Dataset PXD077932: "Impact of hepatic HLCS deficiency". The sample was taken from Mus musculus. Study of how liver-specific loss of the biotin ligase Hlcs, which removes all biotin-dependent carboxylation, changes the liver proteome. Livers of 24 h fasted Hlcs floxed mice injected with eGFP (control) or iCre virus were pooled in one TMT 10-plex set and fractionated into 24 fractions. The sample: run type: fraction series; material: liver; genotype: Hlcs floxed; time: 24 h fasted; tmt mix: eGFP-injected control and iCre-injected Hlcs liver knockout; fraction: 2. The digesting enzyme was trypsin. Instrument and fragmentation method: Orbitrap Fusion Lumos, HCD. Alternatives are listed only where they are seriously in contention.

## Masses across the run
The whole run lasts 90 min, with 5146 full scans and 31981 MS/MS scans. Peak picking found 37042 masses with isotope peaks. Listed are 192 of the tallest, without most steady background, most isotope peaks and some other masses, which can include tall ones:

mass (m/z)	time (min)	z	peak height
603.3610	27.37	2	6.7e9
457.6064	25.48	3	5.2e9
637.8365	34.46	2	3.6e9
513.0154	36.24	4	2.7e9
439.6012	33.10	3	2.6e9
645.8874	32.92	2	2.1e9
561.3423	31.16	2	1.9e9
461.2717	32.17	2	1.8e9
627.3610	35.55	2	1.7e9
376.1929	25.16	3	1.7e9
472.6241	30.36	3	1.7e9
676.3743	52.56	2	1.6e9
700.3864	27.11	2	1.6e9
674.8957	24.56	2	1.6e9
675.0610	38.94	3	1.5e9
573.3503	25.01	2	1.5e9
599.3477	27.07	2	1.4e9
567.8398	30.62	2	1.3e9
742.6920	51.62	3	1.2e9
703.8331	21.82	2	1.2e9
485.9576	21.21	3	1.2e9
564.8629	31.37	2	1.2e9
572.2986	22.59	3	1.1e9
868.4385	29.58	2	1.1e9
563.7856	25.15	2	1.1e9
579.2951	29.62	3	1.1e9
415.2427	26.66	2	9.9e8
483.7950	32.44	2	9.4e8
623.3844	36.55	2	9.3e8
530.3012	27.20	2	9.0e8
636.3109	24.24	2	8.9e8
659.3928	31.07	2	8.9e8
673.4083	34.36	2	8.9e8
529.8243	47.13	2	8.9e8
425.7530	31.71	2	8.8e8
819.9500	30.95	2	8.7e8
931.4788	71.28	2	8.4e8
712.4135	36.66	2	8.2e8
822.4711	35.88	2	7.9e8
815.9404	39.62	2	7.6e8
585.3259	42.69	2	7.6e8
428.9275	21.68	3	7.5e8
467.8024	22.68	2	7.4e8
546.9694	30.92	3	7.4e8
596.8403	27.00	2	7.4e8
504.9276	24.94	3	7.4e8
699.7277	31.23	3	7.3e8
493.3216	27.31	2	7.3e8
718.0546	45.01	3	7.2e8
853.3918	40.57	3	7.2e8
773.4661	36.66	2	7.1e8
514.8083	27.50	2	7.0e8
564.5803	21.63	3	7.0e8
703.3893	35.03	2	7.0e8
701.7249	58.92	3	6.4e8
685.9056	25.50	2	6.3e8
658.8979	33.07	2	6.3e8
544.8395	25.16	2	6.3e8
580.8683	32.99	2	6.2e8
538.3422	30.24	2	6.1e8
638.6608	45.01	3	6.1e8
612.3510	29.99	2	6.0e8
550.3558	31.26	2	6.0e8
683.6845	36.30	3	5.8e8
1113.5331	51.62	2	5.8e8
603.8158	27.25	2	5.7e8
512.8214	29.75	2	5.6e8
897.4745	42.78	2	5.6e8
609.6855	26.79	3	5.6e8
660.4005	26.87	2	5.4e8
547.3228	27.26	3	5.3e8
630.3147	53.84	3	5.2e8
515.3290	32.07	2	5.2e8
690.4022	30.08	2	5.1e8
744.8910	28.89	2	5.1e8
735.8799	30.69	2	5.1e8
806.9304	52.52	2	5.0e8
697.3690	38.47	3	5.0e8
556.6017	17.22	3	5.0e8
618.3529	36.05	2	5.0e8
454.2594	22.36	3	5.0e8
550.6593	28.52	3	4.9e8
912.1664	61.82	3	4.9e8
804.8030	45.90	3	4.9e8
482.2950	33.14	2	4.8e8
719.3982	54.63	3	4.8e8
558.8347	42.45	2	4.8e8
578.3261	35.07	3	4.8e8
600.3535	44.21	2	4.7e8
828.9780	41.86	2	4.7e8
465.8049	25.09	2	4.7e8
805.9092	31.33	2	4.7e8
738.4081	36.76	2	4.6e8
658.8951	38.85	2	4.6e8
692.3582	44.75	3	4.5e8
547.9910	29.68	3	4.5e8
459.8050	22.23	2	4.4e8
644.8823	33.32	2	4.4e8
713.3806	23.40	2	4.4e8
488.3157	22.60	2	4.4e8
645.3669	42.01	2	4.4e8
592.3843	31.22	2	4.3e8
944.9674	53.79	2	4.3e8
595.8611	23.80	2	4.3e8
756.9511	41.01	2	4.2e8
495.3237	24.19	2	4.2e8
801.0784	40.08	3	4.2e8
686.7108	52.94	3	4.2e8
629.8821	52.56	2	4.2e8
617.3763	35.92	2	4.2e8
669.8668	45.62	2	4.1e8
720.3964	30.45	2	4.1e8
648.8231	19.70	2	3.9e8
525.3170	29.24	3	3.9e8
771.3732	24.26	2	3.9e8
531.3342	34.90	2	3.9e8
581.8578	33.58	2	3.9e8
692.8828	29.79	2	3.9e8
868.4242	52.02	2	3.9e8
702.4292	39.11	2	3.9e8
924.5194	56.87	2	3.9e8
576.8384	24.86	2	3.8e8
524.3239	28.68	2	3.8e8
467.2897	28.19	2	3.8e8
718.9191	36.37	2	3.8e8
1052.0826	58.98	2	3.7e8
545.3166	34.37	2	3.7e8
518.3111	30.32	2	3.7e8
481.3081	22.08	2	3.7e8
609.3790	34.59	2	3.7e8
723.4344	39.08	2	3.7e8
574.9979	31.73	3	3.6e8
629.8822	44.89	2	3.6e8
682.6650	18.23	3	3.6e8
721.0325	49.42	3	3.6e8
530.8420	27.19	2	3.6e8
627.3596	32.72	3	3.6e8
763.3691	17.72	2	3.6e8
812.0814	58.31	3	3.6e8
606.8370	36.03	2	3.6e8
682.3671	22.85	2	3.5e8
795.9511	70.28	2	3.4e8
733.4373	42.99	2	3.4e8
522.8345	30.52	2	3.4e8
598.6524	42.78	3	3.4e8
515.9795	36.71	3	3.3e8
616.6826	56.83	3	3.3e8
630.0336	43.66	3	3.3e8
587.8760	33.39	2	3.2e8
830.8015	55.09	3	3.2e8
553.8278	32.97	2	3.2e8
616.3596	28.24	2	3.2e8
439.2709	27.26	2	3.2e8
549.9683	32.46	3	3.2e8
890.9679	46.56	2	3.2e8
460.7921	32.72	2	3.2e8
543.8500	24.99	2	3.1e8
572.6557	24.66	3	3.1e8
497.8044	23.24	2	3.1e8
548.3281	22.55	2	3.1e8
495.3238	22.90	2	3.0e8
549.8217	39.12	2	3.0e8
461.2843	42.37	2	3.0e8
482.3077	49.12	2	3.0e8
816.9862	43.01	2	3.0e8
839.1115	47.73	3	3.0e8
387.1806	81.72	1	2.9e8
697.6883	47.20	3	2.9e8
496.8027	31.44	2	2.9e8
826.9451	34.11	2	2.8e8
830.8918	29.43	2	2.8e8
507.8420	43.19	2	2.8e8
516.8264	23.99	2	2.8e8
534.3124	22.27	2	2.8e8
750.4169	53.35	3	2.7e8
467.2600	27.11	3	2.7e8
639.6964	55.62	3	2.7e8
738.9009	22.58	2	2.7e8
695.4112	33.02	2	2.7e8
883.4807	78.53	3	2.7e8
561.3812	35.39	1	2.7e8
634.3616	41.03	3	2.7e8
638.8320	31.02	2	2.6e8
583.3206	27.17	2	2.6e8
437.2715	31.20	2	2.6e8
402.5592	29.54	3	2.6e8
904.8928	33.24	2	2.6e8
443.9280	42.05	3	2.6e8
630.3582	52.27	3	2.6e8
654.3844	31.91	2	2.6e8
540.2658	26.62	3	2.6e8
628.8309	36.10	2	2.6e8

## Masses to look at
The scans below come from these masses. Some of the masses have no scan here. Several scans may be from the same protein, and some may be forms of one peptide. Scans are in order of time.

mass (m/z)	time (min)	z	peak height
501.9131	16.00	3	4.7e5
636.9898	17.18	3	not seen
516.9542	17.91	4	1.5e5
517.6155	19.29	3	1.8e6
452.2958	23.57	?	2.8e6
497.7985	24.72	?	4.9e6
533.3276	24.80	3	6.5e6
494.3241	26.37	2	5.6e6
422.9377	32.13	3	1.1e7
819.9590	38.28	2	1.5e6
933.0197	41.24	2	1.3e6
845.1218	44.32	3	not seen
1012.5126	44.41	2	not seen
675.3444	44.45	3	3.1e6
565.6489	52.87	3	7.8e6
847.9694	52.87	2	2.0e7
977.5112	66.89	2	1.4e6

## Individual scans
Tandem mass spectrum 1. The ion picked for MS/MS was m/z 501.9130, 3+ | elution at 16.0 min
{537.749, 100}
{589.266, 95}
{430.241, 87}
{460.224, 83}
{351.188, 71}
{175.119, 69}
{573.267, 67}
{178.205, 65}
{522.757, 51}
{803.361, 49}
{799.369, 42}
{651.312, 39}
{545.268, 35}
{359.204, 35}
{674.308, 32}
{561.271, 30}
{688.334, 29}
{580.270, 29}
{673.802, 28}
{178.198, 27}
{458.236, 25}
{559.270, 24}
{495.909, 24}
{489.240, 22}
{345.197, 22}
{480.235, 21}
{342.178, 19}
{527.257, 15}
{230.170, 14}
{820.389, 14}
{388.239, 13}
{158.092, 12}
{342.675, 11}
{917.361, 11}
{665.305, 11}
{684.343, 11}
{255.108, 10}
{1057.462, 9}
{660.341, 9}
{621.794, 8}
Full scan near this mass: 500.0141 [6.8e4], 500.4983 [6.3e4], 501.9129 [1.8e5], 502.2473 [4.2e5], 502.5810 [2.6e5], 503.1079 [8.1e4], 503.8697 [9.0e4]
Suggested sequence: (+229.16)-DDEVDRDAPSR [99%]
Source protein: Inositol 1,4,5-trisphosphate-gated calcium channel ITPR1 (Itpr1, P11881)
Peak annotations: 175.119 y1, 359.204 y3, 430.241 y4, 545.268 y5, 351.188 y6(2+), 458.236 y8(2+), 522.757 y9(2+), 580.270 y10(2+), 345.197 b1, 460.224 b2, 589.266 b3, 688.334 b4, 803.361 b5, 480.235 b6(2+), 537.749 b7(2+), 573.267 b8(2+), 621.794 b9(2+), 665.305 b10(2+), 158.092 y1-17, 342.178 y3-17, 527.257 y5-18, 684.343 y6-17, 342.675 y6-17(2+), 799.369 y7-17, 1057.462 b7-17, 561.271 a3, 660.341 a4, 495.909 precursor-18(3+), 230.170 whole tag

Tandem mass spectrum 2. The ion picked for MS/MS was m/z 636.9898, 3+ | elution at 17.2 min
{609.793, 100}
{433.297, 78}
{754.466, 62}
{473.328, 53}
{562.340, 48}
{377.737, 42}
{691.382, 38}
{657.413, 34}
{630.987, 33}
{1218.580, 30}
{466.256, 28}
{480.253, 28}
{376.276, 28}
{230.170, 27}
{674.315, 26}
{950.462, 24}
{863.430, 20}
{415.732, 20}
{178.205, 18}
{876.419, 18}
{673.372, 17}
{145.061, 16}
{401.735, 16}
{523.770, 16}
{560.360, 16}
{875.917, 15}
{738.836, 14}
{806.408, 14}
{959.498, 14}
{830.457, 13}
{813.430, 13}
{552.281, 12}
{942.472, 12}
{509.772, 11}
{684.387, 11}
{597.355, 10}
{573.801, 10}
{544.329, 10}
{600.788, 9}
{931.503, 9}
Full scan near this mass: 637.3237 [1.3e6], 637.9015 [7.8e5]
Suggested sequence: (+229.16)-RVESEESGDEEGK(+229.16) [99%]
Source protein: Protein phosphatase 1 regulatory subunit 7 (Ppp1r7, Q3UM45)
Peak annotations: 376.276 y1, 433.297 y2, 562.340 y3, 691.382 y4, 806.408 y5, 863.430 y6, 950.462 y7, 830.457 b5, 415.732 b5(2+), 959.498 b6, 480.253 b6(2+), 523.770 b7(2+), 552.281 b8(2+), 1218.580 b9, 609.793 b9(2+), 674.315 b10(2+), 738.836 b11(2+), 544.329 y3-18, 673.372 y4-18, 597.355 b3-17, 684.387 b4-17, 813.430 b5-17, 942.472 b6-17, 600.788 b9-18(2+), 931.503 a6, 630.987 precursor-18(3+), 145.061 internal SG, 230.170 whole tag

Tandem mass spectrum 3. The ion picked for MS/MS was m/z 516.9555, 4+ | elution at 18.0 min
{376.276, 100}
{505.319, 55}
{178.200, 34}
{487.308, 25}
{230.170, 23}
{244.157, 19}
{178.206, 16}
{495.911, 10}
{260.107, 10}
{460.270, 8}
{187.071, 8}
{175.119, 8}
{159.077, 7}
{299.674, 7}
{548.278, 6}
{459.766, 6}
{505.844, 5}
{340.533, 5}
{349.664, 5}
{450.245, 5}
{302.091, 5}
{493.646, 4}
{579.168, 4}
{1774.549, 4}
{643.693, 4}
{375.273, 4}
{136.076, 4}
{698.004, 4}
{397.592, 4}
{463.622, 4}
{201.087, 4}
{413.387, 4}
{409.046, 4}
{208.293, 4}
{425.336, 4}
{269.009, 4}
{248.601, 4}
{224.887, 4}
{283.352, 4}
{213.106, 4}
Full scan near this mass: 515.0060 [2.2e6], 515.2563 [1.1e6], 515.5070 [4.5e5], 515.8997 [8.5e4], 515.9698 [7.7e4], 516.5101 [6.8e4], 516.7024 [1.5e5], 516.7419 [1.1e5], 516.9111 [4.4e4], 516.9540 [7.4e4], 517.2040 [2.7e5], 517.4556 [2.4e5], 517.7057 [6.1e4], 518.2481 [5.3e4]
Suggested sequence: no reliable match

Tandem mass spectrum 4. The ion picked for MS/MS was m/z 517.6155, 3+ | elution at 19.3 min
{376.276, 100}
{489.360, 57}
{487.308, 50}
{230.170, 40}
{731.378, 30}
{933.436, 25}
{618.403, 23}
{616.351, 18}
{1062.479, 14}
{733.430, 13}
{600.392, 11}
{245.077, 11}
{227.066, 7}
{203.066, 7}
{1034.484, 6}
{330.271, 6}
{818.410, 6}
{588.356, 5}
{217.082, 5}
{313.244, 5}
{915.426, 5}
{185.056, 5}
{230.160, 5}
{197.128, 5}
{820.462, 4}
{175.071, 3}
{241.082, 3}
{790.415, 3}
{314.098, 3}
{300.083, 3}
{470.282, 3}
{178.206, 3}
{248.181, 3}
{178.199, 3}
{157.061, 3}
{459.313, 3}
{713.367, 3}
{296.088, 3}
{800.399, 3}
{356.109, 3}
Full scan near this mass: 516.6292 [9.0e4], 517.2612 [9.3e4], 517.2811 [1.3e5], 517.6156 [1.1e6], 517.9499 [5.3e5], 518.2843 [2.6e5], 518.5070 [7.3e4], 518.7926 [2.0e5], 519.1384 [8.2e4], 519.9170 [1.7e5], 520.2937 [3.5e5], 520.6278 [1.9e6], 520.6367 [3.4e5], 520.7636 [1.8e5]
Suggested sequence: K(+229.16)EEDSDEIK(+229.16) [90%]; alternatively (+229.16)-KEEDSDEIK(+229.16) [10%]
These differ only in where the modification sits.
Source protein: Cysteine and histidine-rich domain-containing protein 1 (Chordc1, Q9D1P4)
Peak annotations (first sequence): 376.276 y1, 489.360 y2, 618.403 y3, 733.430 y4, 820.462 y5, 487.308 b2, 616.351 b3, 731.378 b4, 818.410 b5, 933.436 b6, 1062.479 b7, 600.392 y3-18, 470.282 b2-17, 713.367 b4-18, 800.399 b5-18, 915.426 b6-18, 330.271 a1, 459.313 a2, 588.356 a3, 790.415 a5, 1034.484 a7, 175.071 internal DS-28, 185.056 internal DS-18, 203.066 internal DS, 217.082 internal ED-28, 227.066 internal ED-18, 245.077 internal ED, 230.170 whole tag

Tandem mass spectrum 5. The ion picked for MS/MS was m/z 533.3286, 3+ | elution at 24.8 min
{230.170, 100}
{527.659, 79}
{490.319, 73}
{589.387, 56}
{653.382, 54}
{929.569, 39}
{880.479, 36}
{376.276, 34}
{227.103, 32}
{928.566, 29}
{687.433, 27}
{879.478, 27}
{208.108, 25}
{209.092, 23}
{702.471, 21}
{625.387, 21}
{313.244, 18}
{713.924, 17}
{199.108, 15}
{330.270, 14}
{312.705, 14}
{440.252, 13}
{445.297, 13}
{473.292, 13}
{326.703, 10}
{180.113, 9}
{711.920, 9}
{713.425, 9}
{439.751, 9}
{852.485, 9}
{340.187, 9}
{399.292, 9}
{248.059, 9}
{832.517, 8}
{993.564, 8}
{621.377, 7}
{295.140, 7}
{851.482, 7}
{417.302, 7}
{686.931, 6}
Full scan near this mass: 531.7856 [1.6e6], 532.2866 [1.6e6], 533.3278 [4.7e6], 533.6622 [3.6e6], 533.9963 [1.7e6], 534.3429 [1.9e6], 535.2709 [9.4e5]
Suggested sequence: QPSK(+229.16)PEIVNK(+229.16) [99%]
Source protein: CD166 antigen (Alcam, Q61490)
Peak annotations: 376.276 y1, 490.319 y2, 589.387 y3, 702.471 y4, 928.566 y6, 686.931 y8(2+), 473.292 y2-17, 208.108 b2-18, 209.092 b2-17, 295.140 b3-18, 653.382 b4-17, 326.703 b4-18(2+), 879.478 b6-17, 439.751 b6-18(2+), 199.108 internal PE-28, 227.103 internal PE, 340.187 internal PEI, 417.302 internal SK(+229.16)-28, 445.297 internal SK(+229.16), 230.170 whole tag

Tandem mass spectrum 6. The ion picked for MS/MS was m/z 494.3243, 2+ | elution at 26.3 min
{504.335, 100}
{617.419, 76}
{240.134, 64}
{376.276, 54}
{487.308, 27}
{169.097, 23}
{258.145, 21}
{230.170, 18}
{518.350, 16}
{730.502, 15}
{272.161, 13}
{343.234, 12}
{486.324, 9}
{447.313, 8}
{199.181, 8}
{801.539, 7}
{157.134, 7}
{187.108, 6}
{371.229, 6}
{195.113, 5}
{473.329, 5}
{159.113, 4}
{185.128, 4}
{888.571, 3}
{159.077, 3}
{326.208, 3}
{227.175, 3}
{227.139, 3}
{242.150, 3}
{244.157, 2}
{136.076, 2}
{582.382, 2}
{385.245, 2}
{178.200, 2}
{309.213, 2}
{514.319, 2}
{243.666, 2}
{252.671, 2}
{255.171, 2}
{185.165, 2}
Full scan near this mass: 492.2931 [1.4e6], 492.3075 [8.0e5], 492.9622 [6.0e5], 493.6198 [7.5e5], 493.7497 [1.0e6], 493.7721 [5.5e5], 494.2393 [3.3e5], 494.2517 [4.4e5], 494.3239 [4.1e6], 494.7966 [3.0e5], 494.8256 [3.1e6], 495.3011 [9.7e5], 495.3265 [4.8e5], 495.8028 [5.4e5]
Suggested sequence: VSALIQK(+229.16) [99%]
Source protein: Bleomycin hydrolase (Blmh, Q8R016)
Peak annotations: 376.276 y1, 504.335 y2, 617.419 y3, 730.502 y4, 801.539 y5, 888.571 y6, 187.108 b2, 258.145 b3, 371.229 b4, 486.324 y2-18, 487.308 y2-17, 169.097 b2-18, 240.134 b3-18, 159.113 a2, 343.234 a4, 157.134 internal AL-28, 159.077 internal SA, 185.128 internal AL, 199.181 internal LI-28, 227.175 internal LI, 242.150 internal IQ, 272.161 internal SAL, 385.245 internal SALI, 230.170 whole tag

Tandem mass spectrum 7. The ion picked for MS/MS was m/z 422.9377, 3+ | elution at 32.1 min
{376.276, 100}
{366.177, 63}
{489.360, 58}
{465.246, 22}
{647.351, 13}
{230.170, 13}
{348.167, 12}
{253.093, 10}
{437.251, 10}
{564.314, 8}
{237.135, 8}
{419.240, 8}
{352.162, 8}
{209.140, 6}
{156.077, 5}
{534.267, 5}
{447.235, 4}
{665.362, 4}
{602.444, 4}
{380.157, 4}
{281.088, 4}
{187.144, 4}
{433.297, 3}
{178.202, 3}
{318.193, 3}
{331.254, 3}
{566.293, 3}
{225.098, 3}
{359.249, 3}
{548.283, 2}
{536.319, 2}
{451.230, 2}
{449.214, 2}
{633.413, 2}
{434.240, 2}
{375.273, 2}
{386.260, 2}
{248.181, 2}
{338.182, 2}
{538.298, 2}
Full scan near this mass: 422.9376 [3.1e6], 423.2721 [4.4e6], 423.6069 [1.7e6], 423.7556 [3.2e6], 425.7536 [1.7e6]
Suggested sequence: LDHVVTIIK(+229.16) [99%]
Source protein: Protein arginine N-methyltransferase 1 (Prmt1, Q9JIF0)
Peak annotations: 376.276 y1, 489.360 y2, 602.444 y3, 366.177 b3, 465.246 b4, 564.314 b5, 665.362 b6, 359.249 y1-17, 348.167 b3-18, 447.235 b4-18, 647.351 b6-18, 338.182 a3, 437.251 a4, 536.319 a5, 209.140 internal HV-28, 225.098 internal DH-28, 237.135 internal HV, 253.093 internal DH, 352.162 internal DHV, 451.230 internal DHVV, 230.170 whole tag

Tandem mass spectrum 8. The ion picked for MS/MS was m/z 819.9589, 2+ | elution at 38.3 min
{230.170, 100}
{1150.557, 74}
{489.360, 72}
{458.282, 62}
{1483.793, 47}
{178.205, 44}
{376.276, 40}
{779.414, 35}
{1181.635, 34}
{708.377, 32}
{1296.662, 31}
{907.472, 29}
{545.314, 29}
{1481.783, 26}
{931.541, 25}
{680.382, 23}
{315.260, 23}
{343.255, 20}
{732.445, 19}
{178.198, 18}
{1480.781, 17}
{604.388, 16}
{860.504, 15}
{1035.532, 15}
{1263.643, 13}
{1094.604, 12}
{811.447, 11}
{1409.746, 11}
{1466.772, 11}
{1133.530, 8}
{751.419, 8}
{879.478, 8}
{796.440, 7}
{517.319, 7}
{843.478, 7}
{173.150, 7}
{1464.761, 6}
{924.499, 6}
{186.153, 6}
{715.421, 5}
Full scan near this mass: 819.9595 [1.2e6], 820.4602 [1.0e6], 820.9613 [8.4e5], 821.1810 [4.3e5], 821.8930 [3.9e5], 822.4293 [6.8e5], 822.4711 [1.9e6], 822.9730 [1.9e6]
Suggested sequence: (+229.16)-IDSYAQQDLK(+229.16) [99%]
Source protein: Tetraspanin-4 (Tspan4, Q9DCK3)
Peak annotations: 376.276 y1, 489.360 y2, 604.388 y3, 732.445 y4, 860.504 y5, 931.541 y6, 1094.604 y7, 1181.635 y8, 1296.662 y9, 343.255 b1, 458.282 b2, 545.314 b3, 708.377 b4, 779.414 b5, 907.472 b6, 1035.532 b7, 1150.557 b8, 1263.643 b9, 715.421 y4-17, 843.478 y5-17, 1133.530 b8-17, 315.260 a1, 517.319 a3, 680.382 a4, 751.419 a5, 879.478 a6, 811.447 precursor-17(2+), 230.170 whole tag

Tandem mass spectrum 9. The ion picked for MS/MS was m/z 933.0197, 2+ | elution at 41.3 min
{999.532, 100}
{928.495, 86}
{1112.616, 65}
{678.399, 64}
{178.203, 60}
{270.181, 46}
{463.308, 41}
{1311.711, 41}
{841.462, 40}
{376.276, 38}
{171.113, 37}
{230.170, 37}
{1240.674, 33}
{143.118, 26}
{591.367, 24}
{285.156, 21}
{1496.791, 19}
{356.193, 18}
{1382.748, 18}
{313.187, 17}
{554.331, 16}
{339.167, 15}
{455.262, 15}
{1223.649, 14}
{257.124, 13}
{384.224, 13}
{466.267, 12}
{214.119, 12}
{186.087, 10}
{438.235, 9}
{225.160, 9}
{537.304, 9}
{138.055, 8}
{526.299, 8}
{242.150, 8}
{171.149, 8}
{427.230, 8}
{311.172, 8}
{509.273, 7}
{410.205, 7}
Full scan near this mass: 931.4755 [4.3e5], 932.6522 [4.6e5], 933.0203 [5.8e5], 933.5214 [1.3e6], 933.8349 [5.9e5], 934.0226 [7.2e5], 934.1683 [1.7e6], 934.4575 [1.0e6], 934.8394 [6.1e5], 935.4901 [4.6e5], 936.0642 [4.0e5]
Suggested sequence: AVVVNAAQLASYSQSK(+229.16) [99%]
Source protein: Mitochondrial 2-oxoglutarate/malate carrier protein (Slc25a11, Q9CR62)
Peak annotations: 376.276 y1, 463.308 y2, 591.367 y3, 678.399 y4, 841.462 y5, 928.495 y6, 999.532 y7, 1112.616 y8, 1240.674 y9, 1311.711 y10, 1382.748 y11, 1496.791 y12, 171.113 b2, 270.181 b3, 554.331 b6, 1223.649 y9-17, 466.267 b5-17, 537.304 b6-17, 143.118 a2, 186.087 internal NA, 214.119 internal VN, 242.150 internal QL, 257.124 internal NAA, 285.156 internal VNA, 313.187 internal VVN, 356.193 internal VNAA, 384.224 internal VVNA, 230.170 whole tag

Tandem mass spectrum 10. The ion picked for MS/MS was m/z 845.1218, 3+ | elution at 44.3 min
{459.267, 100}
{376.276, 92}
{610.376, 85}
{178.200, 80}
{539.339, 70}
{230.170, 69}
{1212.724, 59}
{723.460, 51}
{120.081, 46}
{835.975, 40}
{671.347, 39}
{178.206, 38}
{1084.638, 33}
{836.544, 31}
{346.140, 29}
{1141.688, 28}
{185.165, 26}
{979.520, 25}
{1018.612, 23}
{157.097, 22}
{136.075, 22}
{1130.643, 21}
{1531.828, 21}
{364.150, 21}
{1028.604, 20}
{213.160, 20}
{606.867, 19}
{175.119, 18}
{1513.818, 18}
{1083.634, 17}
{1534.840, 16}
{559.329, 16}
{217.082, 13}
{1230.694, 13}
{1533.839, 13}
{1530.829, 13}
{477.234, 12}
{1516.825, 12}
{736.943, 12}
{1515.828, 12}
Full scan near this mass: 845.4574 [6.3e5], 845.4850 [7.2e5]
Suggested sequence: VLESVTVHNPENQSYLIAYK(+229.16) [90%]
Source protein: Wings apart-like protein homolog (Wapl, Q65Z40)
Peak annotations: 376.276 y1, 539.339 y2, 610.376 y3, 723.460 y4, 836.544 y5, 213.160 b2, 979.520 b9, 185.165 a2, 136.075 imm. Y, 230.170 whole tag

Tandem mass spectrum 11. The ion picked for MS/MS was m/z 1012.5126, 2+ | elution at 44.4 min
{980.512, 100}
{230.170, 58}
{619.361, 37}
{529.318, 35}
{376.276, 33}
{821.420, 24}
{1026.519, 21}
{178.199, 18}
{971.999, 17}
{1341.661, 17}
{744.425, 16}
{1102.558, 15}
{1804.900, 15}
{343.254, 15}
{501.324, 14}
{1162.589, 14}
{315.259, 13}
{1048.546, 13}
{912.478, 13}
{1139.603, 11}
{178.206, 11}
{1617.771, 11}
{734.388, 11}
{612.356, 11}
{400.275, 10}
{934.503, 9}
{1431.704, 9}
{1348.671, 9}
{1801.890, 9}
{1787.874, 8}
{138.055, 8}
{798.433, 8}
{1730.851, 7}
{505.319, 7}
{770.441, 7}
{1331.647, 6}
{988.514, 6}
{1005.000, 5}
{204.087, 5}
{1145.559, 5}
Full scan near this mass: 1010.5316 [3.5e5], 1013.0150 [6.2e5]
Suggested sequence: (+229.16)-LGEM(+15.99)WNNLSDNEK(+229.16) [99%]
Source protein: High mobility group protein B3 (Hmgb3, O54879)
Peak annotations: 376.276 y1, 505.319 y2, 619.361 y3, 734.388 y4, 821.420 y5, 934.503 y6, 1048.546 y7, 1162.589 y8, 1348.671 y9, 343.254 b1, 400.275 b2, 529.318 b3, 1145.559 y8-17, 1331.647 y9-17, 1431.704 y10-64, 1617.771 y12-64, 612.356 b4-64, 798.433 b5-64, 912.478 b6-64, 1026.519 b7-64, 1139.603 b8-64, 1341.661 b10-64, 315.259 a1, 501.324 a3, 980.512 precursor-64(2+), 230.170 whole tag

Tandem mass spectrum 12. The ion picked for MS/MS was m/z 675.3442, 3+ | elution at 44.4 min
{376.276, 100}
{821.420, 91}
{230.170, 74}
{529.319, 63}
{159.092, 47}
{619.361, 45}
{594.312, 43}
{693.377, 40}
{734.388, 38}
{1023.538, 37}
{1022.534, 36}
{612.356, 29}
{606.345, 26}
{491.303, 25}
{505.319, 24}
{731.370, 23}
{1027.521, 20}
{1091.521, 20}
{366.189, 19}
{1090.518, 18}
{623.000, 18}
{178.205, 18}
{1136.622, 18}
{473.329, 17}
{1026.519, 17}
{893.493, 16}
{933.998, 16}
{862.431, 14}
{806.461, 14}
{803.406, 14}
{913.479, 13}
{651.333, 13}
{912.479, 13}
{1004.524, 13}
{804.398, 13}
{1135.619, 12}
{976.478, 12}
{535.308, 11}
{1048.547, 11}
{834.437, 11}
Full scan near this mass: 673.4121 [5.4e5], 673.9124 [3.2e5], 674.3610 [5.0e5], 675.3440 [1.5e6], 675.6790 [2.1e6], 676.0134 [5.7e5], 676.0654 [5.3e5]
Same neutral mass as scan 11, in a different charge state and at about the same time. Shared peaks include that scan's b3, y1, y2, y3, y4, y5 and y7.
Suggested sequence: (+229.16)-LGEM(+15.99)WNNLSDNEK(+229.16) [99%]
Source protein: High mobility group protein B3 (Hmgb3, O54879)
Peak annotations: 376.276 y1, 505.319 y2, 619.361 y3, 734.388 y4, 821.420 y5, 1048.547 y7, 529.319 b3, 862.431 b5, 976.478 b6, 1090.518 b7, 803.406 y5-18, 804.398 y5-17, 612.356 b4-64, 912.479 b6-64, 1026.519 b7-64, 834.437 a5, 159.092 imm. W, 230.170 whole tag, 913.479 b6-64 13C, 1027.521 b7-64 13C, 1091.521 b7 13C

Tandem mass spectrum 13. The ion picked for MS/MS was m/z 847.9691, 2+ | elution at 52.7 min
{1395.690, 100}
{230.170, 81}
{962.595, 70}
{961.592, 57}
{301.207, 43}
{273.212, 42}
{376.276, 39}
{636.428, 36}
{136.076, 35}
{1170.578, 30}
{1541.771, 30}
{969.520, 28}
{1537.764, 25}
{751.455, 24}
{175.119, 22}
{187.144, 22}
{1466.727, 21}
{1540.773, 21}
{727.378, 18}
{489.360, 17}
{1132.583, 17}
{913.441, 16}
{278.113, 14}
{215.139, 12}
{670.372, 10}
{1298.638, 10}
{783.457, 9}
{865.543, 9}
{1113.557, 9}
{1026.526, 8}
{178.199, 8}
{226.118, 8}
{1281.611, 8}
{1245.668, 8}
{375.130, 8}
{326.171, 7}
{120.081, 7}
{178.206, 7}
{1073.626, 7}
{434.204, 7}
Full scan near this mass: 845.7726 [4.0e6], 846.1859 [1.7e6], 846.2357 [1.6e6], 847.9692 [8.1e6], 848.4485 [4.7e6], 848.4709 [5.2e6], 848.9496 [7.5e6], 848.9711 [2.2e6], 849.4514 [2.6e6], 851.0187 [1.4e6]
Suggested sequence: TLYNNQPIDFLK(+229.16) [99%]
Source protein: Bleomycin hydrolase (Blmh, Q8R016)
Peak annotations: 376.276 y1, 489.360 y2, 636.428 y3, 751.455 y4, 961.592 y6, 215.139 b2, 187.144 a2, 326.171 internal PID, 120.081 imm. F, 136.076 imm. Y, 230.170 whole tag

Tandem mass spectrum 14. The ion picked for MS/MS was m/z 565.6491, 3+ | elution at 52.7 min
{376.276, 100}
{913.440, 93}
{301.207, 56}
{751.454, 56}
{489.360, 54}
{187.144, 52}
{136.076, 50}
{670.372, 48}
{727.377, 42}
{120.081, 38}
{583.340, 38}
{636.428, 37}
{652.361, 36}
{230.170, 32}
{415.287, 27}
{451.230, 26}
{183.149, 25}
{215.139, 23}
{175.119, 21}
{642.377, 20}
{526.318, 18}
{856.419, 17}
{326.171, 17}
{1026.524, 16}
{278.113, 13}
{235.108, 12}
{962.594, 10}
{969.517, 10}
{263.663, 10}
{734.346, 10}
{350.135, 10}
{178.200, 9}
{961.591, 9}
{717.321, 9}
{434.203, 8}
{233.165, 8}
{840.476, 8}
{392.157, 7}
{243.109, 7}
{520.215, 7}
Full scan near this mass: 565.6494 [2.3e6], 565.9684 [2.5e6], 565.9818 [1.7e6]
The same neutral mass as scan 13, in a different charge state and at about the same time. Shared peaks include scan 13's b2, y1, y2, y3, y4 and y6.
Suggested sequence: TLYNNQPIDFLK(+229.16) [99%]
Source protein: Bleomycin hydrolase (Blmh, Q8R016)
Peak annotations: 376.276 y1, 489.360 y2, 636.428 y3, 751.454 y4, 961.591 y6, 215.139 b2, 734.346 b6, 717.321 b6-17, 187.144 a2, 243.109 internal NQ, 278.113 internal YN, 326.171 internal PID, 392.157 internal YNN, 520.215 internal YNNQ, 120.081 imm. F, 136.076 imm. Y, 230.170 whole tag, 962.594 y6 13C

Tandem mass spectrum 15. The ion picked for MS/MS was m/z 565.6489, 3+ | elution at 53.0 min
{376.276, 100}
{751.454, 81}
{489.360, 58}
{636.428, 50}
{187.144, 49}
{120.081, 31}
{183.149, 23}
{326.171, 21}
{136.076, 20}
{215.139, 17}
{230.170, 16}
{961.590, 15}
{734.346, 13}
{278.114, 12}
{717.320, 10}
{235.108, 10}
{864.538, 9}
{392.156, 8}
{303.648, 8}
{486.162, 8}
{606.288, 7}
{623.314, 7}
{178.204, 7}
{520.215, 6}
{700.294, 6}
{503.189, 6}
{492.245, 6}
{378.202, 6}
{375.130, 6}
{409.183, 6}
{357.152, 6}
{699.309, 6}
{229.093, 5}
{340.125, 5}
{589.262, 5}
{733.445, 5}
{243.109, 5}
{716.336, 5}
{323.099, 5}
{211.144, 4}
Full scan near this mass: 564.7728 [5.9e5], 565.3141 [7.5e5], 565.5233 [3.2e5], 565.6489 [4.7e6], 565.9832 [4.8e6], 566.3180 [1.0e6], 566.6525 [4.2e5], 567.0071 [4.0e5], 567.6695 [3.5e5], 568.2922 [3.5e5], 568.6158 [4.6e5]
Same precursor as scan 14 and at about the same time. Recurring here: scan 14's b2, b6, y1, y2, y3, y4 and y6.
Suggested sequence: TLYNNQPIDFLK(+229.16) [99%]
Source protein: Bleomycin hydrolase (Blmh, Q8R016)
Peak annotations: 376.276 y1, 489.360 y2, 636.428 y3, 751.454 y4, 864.538 y5, 961.590 y6, 215.139 b2, 378.202 b3, 492.245 b4, 606.288 b5, 734.346 b6, 733.445 y4-18, 589.262 b5-17, 716.336 b6-18, 717.320 b6-17, 187.144 a2, 183.149 internal PI-28, 211.144 internal PI, 229.093 internal NN, 243.109 internal NQ, 278.114 internal YN, 326.171 internal PID, 357.152 internal NNQ, 392.156 internal YNN, 520.215 internal YNNQ, 120.081 imm. F, 136.076 imm. Y, 230.170 whole tag

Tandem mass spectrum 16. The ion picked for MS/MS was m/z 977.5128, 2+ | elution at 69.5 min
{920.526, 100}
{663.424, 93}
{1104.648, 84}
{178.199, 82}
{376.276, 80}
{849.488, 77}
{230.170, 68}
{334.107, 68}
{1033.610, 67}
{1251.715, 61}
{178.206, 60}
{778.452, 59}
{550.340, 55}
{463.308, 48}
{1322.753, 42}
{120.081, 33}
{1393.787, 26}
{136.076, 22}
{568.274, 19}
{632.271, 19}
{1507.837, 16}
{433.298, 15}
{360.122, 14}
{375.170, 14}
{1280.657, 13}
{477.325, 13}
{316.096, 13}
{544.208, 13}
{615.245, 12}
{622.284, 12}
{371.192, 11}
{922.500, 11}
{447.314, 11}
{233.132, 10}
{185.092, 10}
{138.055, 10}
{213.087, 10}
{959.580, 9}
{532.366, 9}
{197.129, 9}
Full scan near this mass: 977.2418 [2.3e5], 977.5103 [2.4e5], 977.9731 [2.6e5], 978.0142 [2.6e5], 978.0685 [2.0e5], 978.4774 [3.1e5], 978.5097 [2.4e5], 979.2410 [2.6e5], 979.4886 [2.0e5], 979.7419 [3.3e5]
Suggested sequence: none found

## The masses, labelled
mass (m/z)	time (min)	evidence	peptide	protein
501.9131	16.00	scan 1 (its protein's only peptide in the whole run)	(+229.16)-DDEVDRDAPSR	Itpr1 (rests on one peptide)
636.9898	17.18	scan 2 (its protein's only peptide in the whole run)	(+229.16)-RVESEESGDEEGK(+229.16)	Ppp1r7 (rests on one peptide)
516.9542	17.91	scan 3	unknown	-
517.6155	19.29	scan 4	K(+229.16)EEDSDEIK(+229.16) (site uncertain)	Chordc1
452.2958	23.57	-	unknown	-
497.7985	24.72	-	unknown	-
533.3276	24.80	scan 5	QPSK(+229.16)PEIVNK(+229.16)	Alcam
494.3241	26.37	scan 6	VSALIQK(+229.16)	Blmh
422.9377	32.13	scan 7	LDHVVTIIK(+229.16)	Prmt1
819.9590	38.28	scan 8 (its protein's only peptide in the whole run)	(+229.16)-IDSYAQQDLK(+229.16)	Tspan4 (rests on one peptide)
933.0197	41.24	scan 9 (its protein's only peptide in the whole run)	AVVVNAAQLASYSQSK(+229.16)	Slc25a11 (rests on one peptide)
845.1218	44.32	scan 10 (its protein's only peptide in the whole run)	VLESVTVHNPENQSYLIAYK(+229.16)	Wapl (rests on one peptide)
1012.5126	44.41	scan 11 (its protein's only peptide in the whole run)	(+229.16)-LGEM(+15.99)WNNLSDNEK(+229.16)	Hmgb3 (rests on one peptide)
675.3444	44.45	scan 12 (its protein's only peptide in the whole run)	(+229.16)-LGEM(+15.99)WNNLSDNEK(+229.16)	Hmgb3 (rests on one peptide)
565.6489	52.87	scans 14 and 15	TLYNNQPIDFLK(+229.16)	Blmh
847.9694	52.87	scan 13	TLYNNQPIDFLK(+229.16)	Blmh
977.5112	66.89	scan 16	unknown	-

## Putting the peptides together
- Scans 6, 13, 14 and 15: 2 peptides of Bleomycin hydrolase (Blmh, Q8R016). These scans cover residues 11-17 and 298-309 of its 455 residues.